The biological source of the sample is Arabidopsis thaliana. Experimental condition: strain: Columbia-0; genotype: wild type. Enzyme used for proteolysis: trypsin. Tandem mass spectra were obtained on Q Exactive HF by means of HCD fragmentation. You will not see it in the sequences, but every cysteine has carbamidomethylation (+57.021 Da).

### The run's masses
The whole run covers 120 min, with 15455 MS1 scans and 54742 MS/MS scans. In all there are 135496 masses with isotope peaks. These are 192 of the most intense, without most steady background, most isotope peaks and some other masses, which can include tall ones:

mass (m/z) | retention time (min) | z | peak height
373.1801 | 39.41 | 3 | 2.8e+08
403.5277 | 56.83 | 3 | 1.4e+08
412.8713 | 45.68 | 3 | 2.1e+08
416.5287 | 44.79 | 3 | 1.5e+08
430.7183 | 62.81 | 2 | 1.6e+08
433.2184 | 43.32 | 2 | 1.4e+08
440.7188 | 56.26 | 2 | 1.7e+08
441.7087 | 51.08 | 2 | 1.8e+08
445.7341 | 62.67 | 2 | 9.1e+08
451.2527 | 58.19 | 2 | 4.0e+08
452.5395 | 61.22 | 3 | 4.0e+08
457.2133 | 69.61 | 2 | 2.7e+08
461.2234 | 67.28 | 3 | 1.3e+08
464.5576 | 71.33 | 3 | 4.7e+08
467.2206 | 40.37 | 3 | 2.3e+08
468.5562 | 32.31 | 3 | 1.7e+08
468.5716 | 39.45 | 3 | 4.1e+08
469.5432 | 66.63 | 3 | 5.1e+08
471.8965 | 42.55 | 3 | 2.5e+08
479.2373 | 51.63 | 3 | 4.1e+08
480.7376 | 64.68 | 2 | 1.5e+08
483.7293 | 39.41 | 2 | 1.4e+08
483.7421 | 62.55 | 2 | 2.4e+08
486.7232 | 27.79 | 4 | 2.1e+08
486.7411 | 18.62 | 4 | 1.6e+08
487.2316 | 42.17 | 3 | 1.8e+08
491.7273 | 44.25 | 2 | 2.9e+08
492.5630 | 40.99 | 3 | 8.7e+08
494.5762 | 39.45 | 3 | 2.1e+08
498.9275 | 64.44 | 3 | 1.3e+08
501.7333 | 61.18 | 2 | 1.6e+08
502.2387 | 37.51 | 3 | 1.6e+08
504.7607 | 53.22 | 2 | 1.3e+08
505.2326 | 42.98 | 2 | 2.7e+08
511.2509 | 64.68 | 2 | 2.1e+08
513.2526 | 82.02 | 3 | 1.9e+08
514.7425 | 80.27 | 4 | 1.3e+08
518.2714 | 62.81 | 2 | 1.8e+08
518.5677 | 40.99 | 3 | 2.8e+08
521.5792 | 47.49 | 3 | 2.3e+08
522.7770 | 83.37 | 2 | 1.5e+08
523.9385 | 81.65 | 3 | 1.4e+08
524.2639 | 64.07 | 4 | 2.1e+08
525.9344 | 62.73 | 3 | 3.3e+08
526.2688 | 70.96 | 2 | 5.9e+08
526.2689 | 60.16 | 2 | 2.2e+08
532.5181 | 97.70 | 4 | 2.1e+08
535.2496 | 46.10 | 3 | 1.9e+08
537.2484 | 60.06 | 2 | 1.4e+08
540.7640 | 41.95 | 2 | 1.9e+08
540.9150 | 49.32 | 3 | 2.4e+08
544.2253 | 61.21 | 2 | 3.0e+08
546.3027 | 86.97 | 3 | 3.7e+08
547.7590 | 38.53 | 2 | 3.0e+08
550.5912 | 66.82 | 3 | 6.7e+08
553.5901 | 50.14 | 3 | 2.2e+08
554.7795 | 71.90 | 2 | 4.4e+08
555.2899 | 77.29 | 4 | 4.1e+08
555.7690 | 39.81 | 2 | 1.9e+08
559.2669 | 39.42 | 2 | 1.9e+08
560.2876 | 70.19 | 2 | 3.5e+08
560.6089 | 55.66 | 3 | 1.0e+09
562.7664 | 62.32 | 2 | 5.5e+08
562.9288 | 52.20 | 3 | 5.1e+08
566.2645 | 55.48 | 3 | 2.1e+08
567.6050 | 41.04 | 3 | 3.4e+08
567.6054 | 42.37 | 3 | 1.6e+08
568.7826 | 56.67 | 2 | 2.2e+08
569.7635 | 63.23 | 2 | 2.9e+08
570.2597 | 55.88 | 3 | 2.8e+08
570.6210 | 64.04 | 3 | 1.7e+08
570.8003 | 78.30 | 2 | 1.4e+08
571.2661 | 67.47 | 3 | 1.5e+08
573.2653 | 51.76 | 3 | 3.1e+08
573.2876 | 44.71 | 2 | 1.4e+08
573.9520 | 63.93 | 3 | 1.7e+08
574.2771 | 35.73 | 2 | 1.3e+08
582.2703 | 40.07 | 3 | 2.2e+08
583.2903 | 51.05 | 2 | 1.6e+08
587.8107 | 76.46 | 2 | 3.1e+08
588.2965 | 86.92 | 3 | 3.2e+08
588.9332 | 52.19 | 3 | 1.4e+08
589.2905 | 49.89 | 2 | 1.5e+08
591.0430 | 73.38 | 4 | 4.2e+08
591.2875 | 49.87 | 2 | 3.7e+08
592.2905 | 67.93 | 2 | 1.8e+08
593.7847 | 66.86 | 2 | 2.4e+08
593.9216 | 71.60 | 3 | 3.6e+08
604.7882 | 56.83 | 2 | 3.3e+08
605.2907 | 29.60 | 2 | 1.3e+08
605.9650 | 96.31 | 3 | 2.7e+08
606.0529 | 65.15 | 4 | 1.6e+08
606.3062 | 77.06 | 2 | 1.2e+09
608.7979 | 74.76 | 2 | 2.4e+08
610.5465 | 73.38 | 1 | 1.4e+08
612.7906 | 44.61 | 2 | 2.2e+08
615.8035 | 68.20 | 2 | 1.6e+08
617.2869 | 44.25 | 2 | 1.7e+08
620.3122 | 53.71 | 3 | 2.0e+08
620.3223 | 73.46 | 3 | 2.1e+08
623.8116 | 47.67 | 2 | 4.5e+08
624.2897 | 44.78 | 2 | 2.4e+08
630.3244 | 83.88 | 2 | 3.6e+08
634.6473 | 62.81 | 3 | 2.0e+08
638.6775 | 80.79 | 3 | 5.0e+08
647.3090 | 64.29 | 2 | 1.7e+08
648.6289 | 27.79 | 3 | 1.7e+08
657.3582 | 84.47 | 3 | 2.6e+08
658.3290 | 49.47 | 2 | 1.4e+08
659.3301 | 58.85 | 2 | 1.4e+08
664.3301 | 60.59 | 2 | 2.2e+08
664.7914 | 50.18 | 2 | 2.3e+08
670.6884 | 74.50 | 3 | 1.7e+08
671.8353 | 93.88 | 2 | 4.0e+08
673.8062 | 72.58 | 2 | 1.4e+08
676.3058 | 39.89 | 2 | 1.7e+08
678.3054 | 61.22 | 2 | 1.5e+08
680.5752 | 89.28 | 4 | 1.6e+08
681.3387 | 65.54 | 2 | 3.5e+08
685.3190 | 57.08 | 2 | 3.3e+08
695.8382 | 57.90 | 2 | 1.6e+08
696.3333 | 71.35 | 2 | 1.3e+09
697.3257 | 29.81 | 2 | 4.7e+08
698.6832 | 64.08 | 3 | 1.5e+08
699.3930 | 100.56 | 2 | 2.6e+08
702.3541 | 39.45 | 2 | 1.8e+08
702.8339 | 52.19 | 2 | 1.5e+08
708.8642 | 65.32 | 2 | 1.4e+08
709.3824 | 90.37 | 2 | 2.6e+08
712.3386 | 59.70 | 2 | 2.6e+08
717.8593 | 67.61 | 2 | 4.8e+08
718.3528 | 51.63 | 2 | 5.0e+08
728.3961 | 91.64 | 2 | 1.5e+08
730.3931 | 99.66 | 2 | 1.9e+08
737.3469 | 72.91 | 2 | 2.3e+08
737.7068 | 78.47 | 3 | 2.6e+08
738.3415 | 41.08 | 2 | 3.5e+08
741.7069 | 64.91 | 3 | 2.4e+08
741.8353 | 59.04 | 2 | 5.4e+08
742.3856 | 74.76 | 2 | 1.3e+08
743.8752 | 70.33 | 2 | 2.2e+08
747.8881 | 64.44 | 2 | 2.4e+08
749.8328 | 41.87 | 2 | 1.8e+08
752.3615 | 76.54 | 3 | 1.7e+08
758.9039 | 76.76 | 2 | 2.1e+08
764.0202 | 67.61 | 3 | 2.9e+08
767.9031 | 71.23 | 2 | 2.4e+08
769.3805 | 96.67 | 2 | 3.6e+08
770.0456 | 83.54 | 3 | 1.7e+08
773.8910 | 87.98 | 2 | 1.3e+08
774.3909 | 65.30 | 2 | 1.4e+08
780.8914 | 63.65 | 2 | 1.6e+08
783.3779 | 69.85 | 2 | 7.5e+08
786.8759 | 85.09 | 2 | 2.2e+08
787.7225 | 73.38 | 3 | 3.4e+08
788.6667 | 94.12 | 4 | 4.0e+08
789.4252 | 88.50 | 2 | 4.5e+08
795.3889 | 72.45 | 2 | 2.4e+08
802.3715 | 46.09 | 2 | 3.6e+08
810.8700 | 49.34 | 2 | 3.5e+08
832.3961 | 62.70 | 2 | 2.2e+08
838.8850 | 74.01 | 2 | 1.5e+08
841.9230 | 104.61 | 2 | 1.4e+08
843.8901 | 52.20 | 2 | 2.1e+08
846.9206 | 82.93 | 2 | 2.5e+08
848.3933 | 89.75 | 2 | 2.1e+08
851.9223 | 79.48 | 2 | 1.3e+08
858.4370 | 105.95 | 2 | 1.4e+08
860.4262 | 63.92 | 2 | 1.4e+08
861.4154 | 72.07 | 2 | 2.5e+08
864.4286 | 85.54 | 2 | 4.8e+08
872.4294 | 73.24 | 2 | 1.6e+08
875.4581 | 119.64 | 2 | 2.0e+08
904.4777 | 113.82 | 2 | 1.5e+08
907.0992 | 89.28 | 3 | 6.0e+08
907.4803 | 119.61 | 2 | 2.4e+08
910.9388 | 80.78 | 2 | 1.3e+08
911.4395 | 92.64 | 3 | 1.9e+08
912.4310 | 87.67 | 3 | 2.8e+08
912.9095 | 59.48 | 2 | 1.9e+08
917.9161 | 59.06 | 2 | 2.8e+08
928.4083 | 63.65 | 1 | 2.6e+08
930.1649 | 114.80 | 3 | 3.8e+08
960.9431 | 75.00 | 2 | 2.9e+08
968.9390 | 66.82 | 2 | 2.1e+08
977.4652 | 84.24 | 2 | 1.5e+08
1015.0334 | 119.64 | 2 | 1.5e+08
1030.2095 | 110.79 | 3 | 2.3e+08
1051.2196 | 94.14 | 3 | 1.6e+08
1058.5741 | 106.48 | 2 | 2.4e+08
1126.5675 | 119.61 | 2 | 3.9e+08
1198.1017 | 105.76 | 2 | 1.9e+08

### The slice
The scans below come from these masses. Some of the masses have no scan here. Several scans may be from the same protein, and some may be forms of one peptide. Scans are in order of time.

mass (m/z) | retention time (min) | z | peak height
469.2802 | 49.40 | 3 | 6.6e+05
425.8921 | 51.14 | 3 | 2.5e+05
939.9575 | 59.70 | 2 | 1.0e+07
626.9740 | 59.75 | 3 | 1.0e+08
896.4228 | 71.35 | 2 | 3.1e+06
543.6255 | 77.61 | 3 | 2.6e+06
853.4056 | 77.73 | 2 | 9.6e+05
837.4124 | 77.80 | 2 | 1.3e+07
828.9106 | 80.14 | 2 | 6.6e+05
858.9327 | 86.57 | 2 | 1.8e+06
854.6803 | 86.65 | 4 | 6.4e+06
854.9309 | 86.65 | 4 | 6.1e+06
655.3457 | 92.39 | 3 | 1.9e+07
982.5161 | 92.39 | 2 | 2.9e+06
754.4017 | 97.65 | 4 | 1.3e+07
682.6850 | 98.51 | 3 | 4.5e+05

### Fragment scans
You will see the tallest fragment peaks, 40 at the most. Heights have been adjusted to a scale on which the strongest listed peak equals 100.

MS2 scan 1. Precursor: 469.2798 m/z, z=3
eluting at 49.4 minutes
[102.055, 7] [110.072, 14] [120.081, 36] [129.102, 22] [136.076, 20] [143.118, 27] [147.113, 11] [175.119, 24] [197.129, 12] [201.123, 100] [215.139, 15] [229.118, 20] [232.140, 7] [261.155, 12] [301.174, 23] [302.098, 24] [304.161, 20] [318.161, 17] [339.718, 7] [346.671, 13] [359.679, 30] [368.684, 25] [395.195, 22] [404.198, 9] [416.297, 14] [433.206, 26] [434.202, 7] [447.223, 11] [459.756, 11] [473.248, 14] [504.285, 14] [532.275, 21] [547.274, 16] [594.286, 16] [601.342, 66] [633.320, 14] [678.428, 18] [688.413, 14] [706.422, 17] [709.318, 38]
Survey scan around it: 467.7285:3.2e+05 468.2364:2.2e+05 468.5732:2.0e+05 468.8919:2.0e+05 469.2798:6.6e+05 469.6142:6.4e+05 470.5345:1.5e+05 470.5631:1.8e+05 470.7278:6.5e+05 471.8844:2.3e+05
First choice: GILHVSVVPSNRK
How sure: very likely, 90%
Runners-up: none found
Source protein: glucose-6-phosphate 1-epimerase (At4g25900, Q9SVZ5)
Assignments: 601.342 = y5, 143.118 = a2, 301.174 = y5++, 129.102 = y1-H2O, 678.428 = a7, 706.422 = b7, 110.072 = imm. H, 504.285 = y4, 688.413 = b7-H2O, 147.113 = y1

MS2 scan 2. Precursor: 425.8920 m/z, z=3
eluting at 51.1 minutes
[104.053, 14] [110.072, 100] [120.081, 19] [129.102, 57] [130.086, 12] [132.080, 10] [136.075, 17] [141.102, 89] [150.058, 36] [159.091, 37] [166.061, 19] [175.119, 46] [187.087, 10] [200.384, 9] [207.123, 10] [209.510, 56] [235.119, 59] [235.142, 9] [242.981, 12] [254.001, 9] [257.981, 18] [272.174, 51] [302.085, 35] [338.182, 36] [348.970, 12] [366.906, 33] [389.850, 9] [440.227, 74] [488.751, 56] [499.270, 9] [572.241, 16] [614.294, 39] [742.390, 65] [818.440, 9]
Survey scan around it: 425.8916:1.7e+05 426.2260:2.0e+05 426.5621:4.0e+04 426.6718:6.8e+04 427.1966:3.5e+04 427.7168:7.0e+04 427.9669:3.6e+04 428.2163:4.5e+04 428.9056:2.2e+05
First choice: IWPHKFEYR
How sure: very likely, 95%
Runners-up: none found
Source protein: glucose-6-phosphate 1-epimerase (At4g25900, Q9SVZ5)
Assignments: 110.072 = imm. H, 440.227 = y6++, 742.390 = y5, 235.119 = PH internal, 488.751 = y7++, 272.174 = a2, 175.119 = y1, 614.294 = y4, 159.091 = imm. W, 338.182 = y2, 120.081 = imm. F, 136.075 = imm. Y, 207.123 = PH-CO internal

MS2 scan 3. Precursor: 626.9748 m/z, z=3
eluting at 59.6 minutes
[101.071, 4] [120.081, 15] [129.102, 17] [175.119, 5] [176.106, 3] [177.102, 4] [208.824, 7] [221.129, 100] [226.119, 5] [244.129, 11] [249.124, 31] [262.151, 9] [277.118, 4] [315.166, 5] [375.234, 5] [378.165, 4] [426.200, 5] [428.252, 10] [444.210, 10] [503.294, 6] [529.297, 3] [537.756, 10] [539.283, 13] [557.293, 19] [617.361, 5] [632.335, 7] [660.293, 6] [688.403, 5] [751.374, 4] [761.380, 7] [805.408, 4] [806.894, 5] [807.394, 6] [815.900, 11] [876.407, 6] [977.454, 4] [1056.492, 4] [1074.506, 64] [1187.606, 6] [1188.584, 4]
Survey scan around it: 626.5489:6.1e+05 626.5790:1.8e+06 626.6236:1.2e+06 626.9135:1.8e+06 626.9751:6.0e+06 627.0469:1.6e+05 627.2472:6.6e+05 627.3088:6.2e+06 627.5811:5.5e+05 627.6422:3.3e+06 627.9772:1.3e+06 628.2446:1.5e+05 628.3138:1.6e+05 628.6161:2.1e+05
First choice: TFEADKIPTDEEQLSR
How sure: near certain, 99%
Runners-up: none found
Source protein: Calcium-transporting ATPase 10, plasma membrane-type (ACA10, Q9SZR1)
Assignments: 221.129 = a2, 1074.506 = y9, 249.124 = b2, 120.081 = imm. F, 244.129 = DK internal, 815.900 = y14++, 428.252 = ADKI internal, 444.210 = EADK internal, 537.756 = y9++, 262.151 = y2, 632.335 = y5, 761.380 = y6, 876.407 = y7, 503.294 = y4, 807.394 = y14-NH3++, 315.166 = ADK internal, 375.234 = y3, 806.894 = y14-H2O++, 175.119 = y1, 277.118 = FE internal, 805.408 = b7, 378.165 = b3, 1056.492 = y9-H2O, 751.374 = y13++, 977.454 = y8, 101.071 = imm. Q

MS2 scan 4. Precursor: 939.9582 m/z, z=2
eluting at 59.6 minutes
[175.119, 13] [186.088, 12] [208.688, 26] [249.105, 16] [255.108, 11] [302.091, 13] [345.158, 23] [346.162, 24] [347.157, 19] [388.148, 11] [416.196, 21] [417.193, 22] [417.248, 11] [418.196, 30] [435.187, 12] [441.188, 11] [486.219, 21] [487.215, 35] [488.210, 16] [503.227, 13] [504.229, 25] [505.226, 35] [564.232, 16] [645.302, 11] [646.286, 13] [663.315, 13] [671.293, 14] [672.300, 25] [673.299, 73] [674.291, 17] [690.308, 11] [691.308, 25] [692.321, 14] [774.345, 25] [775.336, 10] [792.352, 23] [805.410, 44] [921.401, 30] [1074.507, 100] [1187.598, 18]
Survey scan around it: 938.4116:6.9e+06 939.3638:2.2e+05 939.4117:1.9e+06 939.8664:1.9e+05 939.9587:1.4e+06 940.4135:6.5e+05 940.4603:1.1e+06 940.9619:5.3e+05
Same neutral mass as scan 3, at another charge and at about the same time. The peaks in common include that scan's b7, y1 and y9.
First choice: TFEADKIPTDEEQLSR
How sure: very likely, 90%
Runners-up: none found
Source protein: Calcium-transporting ATPase 10, plasma membrane-type (ACA10, Q9SZR1)
Assignments: 1074.507 = y9, 805.410 = b7, 1187.598 = y10, 564.232 = b5, 692.321 = b6, 175.119 = y1

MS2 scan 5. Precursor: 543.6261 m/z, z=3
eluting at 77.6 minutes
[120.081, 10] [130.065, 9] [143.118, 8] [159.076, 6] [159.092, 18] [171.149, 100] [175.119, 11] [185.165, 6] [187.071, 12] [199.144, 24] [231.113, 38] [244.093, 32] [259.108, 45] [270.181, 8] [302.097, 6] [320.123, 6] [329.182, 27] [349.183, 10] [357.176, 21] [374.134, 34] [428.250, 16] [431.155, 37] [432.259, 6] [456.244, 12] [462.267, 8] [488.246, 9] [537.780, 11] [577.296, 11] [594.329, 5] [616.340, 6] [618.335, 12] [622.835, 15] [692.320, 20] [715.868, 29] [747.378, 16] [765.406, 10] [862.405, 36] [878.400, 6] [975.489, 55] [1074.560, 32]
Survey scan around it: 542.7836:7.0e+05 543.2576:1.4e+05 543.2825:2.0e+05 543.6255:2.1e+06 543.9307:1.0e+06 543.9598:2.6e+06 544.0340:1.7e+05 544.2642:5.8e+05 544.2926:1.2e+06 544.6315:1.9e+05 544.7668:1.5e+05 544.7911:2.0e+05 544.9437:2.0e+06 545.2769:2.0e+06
First choice: VVGEGLVIDEWKER
How sure: near certain, 99%
Runners-up: none found
Source protein: Vesicle-associated protein 4-1 (PVA41, Q1ECE0)
Assignments: 171.149 = a2, 975.489 = y7, 431.155 = DEW internal, 862.405 = y6, 1074.560 = y8, 244.093 = GEG internal, 715.868 = y12++, 199.144 = b2, 357.176 = GEGL internal, 159.092 = imm. W, 747.378 = y5, 622.835 = y10++, 618.335 = y4, 187.071 = GE internal, 537.780 = y8++, 175.119 = y1, 765.406 = y13++, 488.246 = y7++, 270.181 = GLV internal, 159.076 = GE-CO internal, 432.259 = y3, 594.329 = y9++

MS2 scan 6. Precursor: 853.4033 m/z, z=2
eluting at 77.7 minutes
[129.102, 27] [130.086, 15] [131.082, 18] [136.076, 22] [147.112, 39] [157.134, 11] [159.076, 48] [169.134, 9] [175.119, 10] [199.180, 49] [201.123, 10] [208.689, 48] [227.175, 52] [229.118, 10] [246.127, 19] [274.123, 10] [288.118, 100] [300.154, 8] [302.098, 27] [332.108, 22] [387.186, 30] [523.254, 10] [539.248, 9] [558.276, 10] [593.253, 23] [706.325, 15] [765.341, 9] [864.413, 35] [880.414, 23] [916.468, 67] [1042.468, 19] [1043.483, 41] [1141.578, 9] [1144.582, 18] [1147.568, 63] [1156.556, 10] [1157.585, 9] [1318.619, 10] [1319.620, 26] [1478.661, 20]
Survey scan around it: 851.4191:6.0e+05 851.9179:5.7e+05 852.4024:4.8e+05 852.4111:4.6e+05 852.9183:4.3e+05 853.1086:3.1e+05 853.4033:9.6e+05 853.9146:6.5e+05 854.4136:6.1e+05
First choice: SAEVYLYGGQVSSW[+31.9898]K
How sure: very likely, 85%
Runners-up: none found
Source protein: glucose-6-phosphate 1-epimerase (At4g25900, Q9SVZ5)
Assignments: 288.118 = b3, 159.076 = b2, 1043.483 = y9, 147.112 = y1, 387.186 = b4, 129.102 = y1-H2O, 1319.620 = y11, 880.414 = y8, 136.076 = imm. Y, 131.082 = a2, 130.086 = y1-NH3, 1156.556 = y10, 539.248 = y4, 300.154 = AEV internal

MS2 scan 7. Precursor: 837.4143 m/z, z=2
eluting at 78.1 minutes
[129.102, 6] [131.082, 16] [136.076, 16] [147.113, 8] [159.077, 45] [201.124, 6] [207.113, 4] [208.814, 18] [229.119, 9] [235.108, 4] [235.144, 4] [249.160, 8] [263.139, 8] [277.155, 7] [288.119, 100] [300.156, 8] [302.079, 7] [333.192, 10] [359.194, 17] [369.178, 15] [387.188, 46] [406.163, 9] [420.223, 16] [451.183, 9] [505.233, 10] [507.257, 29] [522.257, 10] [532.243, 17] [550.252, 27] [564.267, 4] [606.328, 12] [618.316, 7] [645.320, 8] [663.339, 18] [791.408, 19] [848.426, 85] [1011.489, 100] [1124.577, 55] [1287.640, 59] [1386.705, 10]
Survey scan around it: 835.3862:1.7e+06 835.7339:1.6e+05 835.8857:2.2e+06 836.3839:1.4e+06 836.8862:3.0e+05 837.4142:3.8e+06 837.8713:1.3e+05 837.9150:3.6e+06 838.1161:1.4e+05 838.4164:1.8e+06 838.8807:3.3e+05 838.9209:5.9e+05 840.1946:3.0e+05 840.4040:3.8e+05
Compared with scan 6, the neutral mass is about 31.98 Da lighter. Recurring here: that scan's b2, b3, b4 and y1. Shifted by that mass: that scan's y8 to 848.426, y9 to 1011.489, y10 to 1124.577, y11 to 1287.640.
First choice: SAEVYLYGGQVSSWK
How sure: near certain, 99%
Runners-up: none found
Source protein: glucose-6-phosphate 1-epimerase (At4g25900, Q9SVZ5)
Assignments: 1011.489 = y9, 288.119 = b3, 848.426 = y8, 1287.640 = y11, 1124.577 = y10, 387.188 = b4, 159.077 = b2, 507.257 = y4, 550.252 = b5, 791.408 = y7, 663.339 = b6, 359.194 = a4, 532.243 = b5-H2O, 131.082 = a2, 136.076 = imm. Y, 420.223 = y3, 369.178 = b4-H2O, 606.328 = y5, 333.192 = y2, 1386.705 = y12, 522.257 = a5, 229.119 = EV internal, 645.320 = b6-H2O, 300.156 = AEV internal, 147.113 = y1, 249.160 = YL-CO internal, 263.139 = VY internal, 277.155 = YL internal, 201.124 = EV-CO internal, 129.102 = y1-H2O, 235.144 = VY-CO internal

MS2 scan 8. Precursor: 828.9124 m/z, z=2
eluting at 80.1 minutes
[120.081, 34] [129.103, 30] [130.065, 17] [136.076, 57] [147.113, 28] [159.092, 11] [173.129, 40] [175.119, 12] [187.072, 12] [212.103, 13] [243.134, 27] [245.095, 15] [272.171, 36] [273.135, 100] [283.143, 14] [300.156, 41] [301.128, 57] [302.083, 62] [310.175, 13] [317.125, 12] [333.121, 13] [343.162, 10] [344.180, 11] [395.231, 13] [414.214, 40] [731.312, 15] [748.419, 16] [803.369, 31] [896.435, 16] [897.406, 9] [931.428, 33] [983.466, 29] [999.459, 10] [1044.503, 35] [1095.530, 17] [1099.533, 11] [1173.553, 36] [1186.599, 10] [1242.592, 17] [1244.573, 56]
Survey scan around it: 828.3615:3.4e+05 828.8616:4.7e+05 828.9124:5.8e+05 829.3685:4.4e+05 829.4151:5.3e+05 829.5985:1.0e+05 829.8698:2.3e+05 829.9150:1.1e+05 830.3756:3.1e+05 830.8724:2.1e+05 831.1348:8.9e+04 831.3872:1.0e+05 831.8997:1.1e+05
First choice: EGLLAELQNQEQER
How sure: near certain, 99%
Runners-up: none found
Source protein: Heat stress transcription factor A-4c (HSFA4C, Q9FK72)
Assignments: 1244.573 = y10, 300.156 = b3, 414.214 = y3-H2O, 1173.553 = y9, 1044.503 = y8, 931.428 = y7, 803.369 = y6, 395.231 = b4-H2O, 175.119 = y1, 187.072 = b2

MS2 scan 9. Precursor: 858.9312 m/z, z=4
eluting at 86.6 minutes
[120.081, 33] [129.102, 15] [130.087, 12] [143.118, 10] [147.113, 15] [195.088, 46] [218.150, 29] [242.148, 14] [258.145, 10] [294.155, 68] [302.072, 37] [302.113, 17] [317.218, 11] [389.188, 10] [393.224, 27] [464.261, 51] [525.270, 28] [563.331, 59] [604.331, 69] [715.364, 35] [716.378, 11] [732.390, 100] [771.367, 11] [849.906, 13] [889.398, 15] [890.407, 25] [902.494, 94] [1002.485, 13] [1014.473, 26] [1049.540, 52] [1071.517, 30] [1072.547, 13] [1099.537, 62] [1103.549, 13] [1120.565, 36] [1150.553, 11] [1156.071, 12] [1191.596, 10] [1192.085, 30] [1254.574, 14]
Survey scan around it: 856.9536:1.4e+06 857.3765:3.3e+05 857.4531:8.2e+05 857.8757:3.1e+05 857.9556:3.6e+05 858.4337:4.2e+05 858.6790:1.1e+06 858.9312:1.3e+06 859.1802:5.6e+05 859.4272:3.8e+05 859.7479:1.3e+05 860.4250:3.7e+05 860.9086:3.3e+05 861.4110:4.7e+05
First choice: GHVVAVTGDGTNDAPALHEADIGLAM[+15.9949]GIQGTEVAK at M+2
How sure: very likely, 90%
Runners-up: none found
Source protein: Calcium-transporting ATPase 10, plasma membrane-type (ACA10, Q9SZR1)
Assignments: 732.390 = y7, 902.494 = y9, 604.331 = y6, 294.155 = b3, 1099.537 = b23++, 563.331 = b6, 1049.540 = y10, 464.261 = b5, 195.088 = b2, 1120.565 = y11, 715.364 = y7-NH3, 218.150 = y2, 525.270 = y10++, 393.224 = b4, 1014.473 = b21++, 129.102 = y1-H2O, 147.113 = y1, 242.148 = IQ internal, 1103.549 = y11-NH3, 1156.071 = b24++, 130.087 = y1-NH3, 317.218 = y3, 389.188 = GLAM[+15.9949] internal, 1191.596 = b25++, 258.145 = VTG internal

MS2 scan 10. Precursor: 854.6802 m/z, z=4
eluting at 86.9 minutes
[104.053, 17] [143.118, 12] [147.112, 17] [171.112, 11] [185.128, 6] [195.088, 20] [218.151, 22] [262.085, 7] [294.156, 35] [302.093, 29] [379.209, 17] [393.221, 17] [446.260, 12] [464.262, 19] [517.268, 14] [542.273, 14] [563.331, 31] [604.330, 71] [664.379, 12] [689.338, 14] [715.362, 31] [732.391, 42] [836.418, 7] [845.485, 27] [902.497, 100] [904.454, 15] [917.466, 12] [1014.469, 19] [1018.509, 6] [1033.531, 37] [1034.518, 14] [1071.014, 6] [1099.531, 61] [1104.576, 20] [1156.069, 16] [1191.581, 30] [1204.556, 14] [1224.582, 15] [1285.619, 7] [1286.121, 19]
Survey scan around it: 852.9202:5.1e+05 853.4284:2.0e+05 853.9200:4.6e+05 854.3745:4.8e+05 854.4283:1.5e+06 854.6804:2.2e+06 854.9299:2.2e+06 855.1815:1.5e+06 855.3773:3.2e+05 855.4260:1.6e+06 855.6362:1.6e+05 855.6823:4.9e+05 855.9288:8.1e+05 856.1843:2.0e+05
First choice: GHVVAVTGDGTNDAPALHEADIGLAMGIQGTEVAK at M+1
How sure: near certain, 99%
Runners-up: none found
Source protein: Calcium-transporting ATPase 10, plasma membrane-type (ACA10, Q9SZR1)
Assignments: 902.497 = y9, 604.330 = y6, 1099.531 = b23++, 732.391 = y7, 1033.531 = y10, 294.156 = b3, 563.331 = b6, 715.362 = y7-NH3, 1191.581 = b25++, 845.485 = y8, 218.151 = y2, 195.088 = b2, 1104.576 = y11, 1286.121 = b27++ iso1, 1014.469 = b21++, 464.262 = b5, 393.221 = b4, 147.112 = y1, 104.053 = imm. M, 1156.069 = b24++, 517.268 = y10++, 446.260 = y4, 143.118 = VA-CO internal, 664.379 = b7, 171.112 = VA internal, 1285.619 = b27++, 836.418 = b9, 185.128 = AL internal, 1071.014 = b22++

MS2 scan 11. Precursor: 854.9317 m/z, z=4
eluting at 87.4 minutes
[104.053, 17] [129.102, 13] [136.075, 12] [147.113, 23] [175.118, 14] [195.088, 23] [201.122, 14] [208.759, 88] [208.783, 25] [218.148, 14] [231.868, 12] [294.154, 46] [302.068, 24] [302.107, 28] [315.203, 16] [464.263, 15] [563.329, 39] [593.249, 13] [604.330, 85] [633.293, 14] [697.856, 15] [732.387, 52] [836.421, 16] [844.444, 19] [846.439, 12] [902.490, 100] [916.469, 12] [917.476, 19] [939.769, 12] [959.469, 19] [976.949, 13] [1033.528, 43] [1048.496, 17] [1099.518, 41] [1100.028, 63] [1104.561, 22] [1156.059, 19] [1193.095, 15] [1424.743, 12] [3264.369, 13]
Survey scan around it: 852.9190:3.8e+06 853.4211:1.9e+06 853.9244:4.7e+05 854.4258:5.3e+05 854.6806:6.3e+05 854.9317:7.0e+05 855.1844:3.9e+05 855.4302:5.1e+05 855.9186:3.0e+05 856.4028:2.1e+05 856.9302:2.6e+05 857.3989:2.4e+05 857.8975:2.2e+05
First choice: GHVVAVTGDGTNDAPALHEADIGLAMGIQGTEVAK at M+2
How sure: very likely, 90%
Runners-up: none found
Source protein: Calcium-transporting ATPase 10, plasma membrane-type (ACA10, Q9SZR1)
Assignments: 902.490 = y9, 604.330 = y6, 1100.028 = b23++ iso1, 732.387 = y7, 294.154 = b3, 1033.528 = y10, 1099.518 = b23++, 563.329 = b6, 195.088 = b2, 147.113 = y1, 1104.561 = y11, 1156.059 = b24++, 104.053 = imm. M, 836.421 = b9, 464.263 = b5, 201.122 = y2-NH3, 218.148 = y2, 129.102 = y1-H2O

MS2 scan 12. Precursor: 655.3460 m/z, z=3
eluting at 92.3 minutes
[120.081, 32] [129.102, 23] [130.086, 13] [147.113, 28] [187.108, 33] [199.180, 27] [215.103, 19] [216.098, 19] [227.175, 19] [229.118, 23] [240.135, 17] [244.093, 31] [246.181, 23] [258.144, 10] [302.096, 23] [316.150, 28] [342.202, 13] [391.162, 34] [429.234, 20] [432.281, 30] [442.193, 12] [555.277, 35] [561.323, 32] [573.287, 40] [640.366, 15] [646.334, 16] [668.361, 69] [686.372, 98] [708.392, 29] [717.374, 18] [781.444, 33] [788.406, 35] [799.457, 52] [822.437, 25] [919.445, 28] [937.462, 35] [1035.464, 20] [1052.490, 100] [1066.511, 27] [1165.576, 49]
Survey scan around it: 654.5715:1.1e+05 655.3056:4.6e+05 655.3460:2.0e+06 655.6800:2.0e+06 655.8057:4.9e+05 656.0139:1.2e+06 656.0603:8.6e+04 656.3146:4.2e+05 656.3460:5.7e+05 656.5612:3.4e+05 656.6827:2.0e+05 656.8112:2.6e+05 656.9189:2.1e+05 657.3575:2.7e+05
First choice: EKSDIIILDDNFESVVK
How sure: near certain, 99%
Runners-up: none found
Source protein: Calcium-transporting ATPase 10, plasma membrane-type (ACA10, Q9SZR1)
Assignments: 1052.490 = y9, 686.372 = b6, 668.361 = b6-H2O, 799.457 = b7, 1165.576 = y10, 573.287 = b5, 555.277 = b5-H2O, 937.462 = y8, 391.162 = NFE internal, 781.444 = b7-H2O, 187.108 = SV internal, 561.323 = y5, 120.081 = imm. F, 432.281 = y4, 708.392 = y6, 147.113 = y1, 316.150 = SDI internal, 919.445 = y8-H2O, 199.180 = II-CO internal, 822.437 = y7, 129.102 = y1-H2O, 229.118 = DI internal, 246.181 = y2, 429.234 = SDII internal, 1035.464 = y9-NH3, 227.175 = II internal, 240.135 = b2-H2O, 130.086 = y1-NH3, 342.202 = DII internal, 442.193 = b4-H2O, 258.144 = b2

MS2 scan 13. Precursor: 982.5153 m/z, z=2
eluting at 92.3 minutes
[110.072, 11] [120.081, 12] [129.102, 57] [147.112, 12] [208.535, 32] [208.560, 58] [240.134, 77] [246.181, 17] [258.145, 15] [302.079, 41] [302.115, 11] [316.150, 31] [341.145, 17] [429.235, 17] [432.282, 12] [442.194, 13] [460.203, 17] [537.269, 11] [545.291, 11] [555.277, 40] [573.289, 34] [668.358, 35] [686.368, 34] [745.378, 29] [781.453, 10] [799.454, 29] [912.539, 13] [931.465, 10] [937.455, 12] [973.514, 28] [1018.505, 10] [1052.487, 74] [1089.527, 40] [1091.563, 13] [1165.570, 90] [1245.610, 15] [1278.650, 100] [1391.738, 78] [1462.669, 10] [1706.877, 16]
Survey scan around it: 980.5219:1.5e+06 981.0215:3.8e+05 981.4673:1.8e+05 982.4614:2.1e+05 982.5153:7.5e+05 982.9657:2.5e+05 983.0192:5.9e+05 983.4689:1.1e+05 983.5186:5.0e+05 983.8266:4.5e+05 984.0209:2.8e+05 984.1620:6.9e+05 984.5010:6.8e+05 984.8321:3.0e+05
The same neutral mass as scan 12, in a different charge state and at about the same time. Recurring here: scan 12's b6, b7, y1, y2, y4, y8, y9 and y10.
First choice: EKSDIIILDDNFESVVK
How sure: near certain, 99%
Runners-up: none found
Source protein: Calcium-transporting ATPase 10, plasma membrane-type (ACA10, Q9SZR1)
Assignments: 1278.650 = y11, 1165.570 = y10, 1391.738 = y12, 240.134 = b2-H2O, 1052.487 = y9, 129.102 = y1-H2O, 555.277 = b5-H2O, 668.358 = b6-H2O, 686.368 = b6, 573.289 = b5, 316.150 = SDI internal, 799.454 = b7, 973.514 = p-H2O++, 460.203 = b4, 429.235 = SDII internal, 246.181 = y2, 1706.877 = y15, 258.145 = b2, 442.194 = b4-H2O, 912.539 = b8, 937.455 = y8, 147.112 = y1, 432.282 = y4, 120.081 = imm. F, 545.291 = a5
Another precursor seems to contribute: TAIDTGCGVASWGGDLLDR [z=2] - 745.378 = y7, 931.465 = y8, 1089.527 = y10, 1462.669 = y14

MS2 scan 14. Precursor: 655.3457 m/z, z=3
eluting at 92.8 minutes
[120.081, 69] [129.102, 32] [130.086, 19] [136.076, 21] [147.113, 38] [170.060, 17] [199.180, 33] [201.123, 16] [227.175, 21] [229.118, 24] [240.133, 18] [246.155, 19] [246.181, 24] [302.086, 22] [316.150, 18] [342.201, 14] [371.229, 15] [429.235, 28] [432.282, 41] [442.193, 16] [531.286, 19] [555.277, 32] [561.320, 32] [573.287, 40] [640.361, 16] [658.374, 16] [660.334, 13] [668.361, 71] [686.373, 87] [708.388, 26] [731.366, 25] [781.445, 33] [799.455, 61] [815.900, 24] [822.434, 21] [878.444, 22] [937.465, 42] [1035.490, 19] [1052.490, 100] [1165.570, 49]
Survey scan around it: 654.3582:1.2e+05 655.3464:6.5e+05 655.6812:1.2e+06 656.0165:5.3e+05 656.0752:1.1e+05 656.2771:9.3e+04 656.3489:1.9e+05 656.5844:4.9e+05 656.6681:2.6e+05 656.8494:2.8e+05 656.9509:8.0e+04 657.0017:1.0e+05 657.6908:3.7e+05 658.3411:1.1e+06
Same neutral mass as scan 13, in a different charge state and at about the same time. Recurring here: scan 13's b6, b7, y1, y2, y4, y8, y9 and y10.
First choice: EKSDIIILDDNFESVVK
How sure: near certain, 99%
Runners-up: none found
Source protein: Calcium-transporting ATPase 10, plasma membrane-type (ACA10, Q9SZR1)
Assignments: 1052.490 = y9, 686.373 = b6, 668.361 = b6-H2O, 120.081 = imm. F, 799.455 = b7, 1165.570 = y10, 937.465 = y8, 432.282 = y4, 573.287 = b5, 147.113 = y1, 781.445 = b7-H2O, 199.180 = II-CO internal, 561.320 = y5, 129.102 = y1-H2O, 555.277 = b5-H2O, 429.235 = SDII internal, 708.388 = y6, 229.118 = DI internal, 246.181 = y2, 822.434 = y7, 227.175 = II internal, 130.086 = y1-NH3, 316.150 = SDI internal, 240.133 = b2-H2O, 201.123 = DI-CO internal, 658.374 = a6, 442.193 = b4-H2O, 342.201 = DII internal

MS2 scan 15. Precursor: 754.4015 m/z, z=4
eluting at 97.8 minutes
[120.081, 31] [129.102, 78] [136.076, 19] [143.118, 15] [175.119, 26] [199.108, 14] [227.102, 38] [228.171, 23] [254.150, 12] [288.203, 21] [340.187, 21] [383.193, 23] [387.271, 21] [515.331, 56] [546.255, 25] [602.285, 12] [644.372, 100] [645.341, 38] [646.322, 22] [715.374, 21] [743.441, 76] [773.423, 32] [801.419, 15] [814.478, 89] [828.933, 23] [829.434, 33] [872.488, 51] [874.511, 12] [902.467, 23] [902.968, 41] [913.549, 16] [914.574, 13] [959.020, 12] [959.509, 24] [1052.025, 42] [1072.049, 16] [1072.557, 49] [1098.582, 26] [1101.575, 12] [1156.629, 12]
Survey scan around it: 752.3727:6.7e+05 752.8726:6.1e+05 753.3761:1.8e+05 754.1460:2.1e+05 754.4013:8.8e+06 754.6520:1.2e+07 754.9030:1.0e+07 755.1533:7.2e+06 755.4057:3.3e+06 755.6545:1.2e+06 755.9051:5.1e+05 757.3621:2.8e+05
First choice: VKPGVEYVPELFDEQKDQVAVEQVLR
How sure: near certain, 98%
Runners-up: none found
Source protein: Vesicle-associated protein 4-1 (PVA41, Q1ECE0)
Assignments: 644.372 = y5, 814.478 = y7, 743.441 = y6, 515.331 = y4, 872.488 = b8, 902.968 = y15++ iso1, 227.102 = PE internal, 829.434 = y14++ iso1, 773.423 = b7, 120.081 = imm. F, 175.119 = y1, 1098.582 = b10, 546.255 = PGVEY internal, 902.467 = y15++, 228.171 = b2, 383.193 = PGVE internal, 828.933 = y14++, 340.187 = PEL internal, 288.203 = y2, 387.271 = y3, 136.076 = imm. Y, 913.549 = y8, 1072.049 = y18++, 199.108 = PE-CO internal, 254.150 = PGV internal, 602.285 = PELFD internal, 1156.629 = y10

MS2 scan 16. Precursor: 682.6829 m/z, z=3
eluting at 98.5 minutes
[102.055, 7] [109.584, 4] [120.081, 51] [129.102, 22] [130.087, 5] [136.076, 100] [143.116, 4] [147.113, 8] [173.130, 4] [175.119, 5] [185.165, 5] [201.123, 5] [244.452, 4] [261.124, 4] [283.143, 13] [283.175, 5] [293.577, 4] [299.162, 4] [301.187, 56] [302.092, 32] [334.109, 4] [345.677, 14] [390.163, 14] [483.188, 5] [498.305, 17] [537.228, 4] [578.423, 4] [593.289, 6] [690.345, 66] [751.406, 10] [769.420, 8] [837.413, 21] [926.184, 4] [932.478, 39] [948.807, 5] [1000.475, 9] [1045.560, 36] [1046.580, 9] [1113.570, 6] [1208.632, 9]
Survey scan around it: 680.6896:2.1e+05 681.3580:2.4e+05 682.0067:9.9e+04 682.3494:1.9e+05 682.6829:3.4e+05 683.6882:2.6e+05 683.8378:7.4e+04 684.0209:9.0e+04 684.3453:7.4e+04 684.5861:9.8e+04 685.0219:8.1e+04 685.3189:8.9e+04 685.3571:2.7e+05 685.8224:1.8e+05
First choice: LRLDPSSYLYFPYEPGK at M+1
How sure: near certain, 99%
Runners-up: none found
Source protein: Vesicle-associated protein 4-1 (PVA41, Q1ECE0)
Assignments: 136.076 = imm. Y, 690.345 = y6, 301.187 = y3, 120.081 = imm. F, 932.478 = b8, 1045.560 = b9, 129.102 = y1-H2O, 837.413 = y7, 498.305 = b4, 390.163 = PYE internal, 345.677 = y6++, 751.406 = b7-H2O, 1208.632 = b10, 1000.475 = y8, 769.420 = b7, 147.113 = y1, 102.055 = imm. E, 1113.570 = y9, 593.289 = y5, 283.175 = y3-H2O, 130.087 = y1-NH3, 261.124 = PY internal

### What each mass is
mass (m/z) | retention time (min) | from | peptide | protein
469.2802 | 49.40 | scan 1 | GILHVSVVPSNRK | glucose-6-phosphate 1-epimerase (Q9SVZ5)
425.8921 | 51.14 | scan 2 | IWPHKFEYR | glucose-6-phosphate 1-epimerase (Q9SVZ5)
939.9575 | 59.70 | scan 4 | TFEADKIPTDEEQLSR | ACA10
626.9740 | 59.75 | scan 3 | TFEADKIPTDEEQLSR | ACA10
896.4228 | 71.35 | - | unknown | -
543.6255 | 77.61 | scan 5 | VVGEGLVIDEWKER | PVA41
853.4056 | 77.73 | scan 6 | SAEVYLYGGQVSSW[+31.9898]K | glucose-6-phosphate 1-epimerase (Q9SVZ5)
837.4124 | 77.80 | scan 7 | SAEVYLYGGQVSSWK | glucose-6-phosphate 1-epimerase (Q9SVZ5)
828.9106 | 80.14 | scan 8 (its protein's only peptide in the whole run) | EGLLAELQNQEQER | HSFA4C (rests on one peptide)
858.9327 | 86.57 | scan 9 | GHVVAVTGDGTNDAPALHEADIGLAM[+15.9949]GIQGTEVAK at M+2 | ACA10
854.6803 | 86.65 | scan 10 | GHVVAVTGDGTNDAPALHEADIGLAMGIQGTEVAK at M+1 | ACA10
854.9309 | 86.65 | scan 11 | GHVVAVTGDGTNDAPALHEADIGLAMGIQGTEVAK at M+2 | ACA10
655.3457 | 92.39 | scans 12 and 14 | EKSDIIILDDNFESVVK | ACA10
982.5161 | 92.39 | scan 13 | EKSDIIILDDNFESVVK | ACA10
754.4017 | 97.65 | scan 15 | VKPGVEYVPELFDEQKDQVAVEQVLR | PVA41
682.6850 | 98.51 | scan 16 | LRLDPSSYLYFPYEPGK at M+1 | PVA41

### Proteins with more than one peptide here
- Scans 1, 2, 6 and 7: 3 peptides of glucose-6-phosphate 1-epimerase (At4g25900, Q9SVZ5). These scans cover residues 51-65, 145-153 and 316-328 of its 329 residues.
- Scans 3, 4, 9, 10, 11, 12, 13 and 14: 3 peptides of Calcium-transporting ATPase 10, plasma membrane-type (ACA10, Q9SZR1). These scans cover residues 653-668 and 781-832 of its 1069 residues.
- Scans 5, 15 and 16: 3 peptides of Vesicle-associated protein 4-1 (PVA41, Q1ECE0). These scans cover residues 77-93, 170-195 and 236-249 of its 266 residues.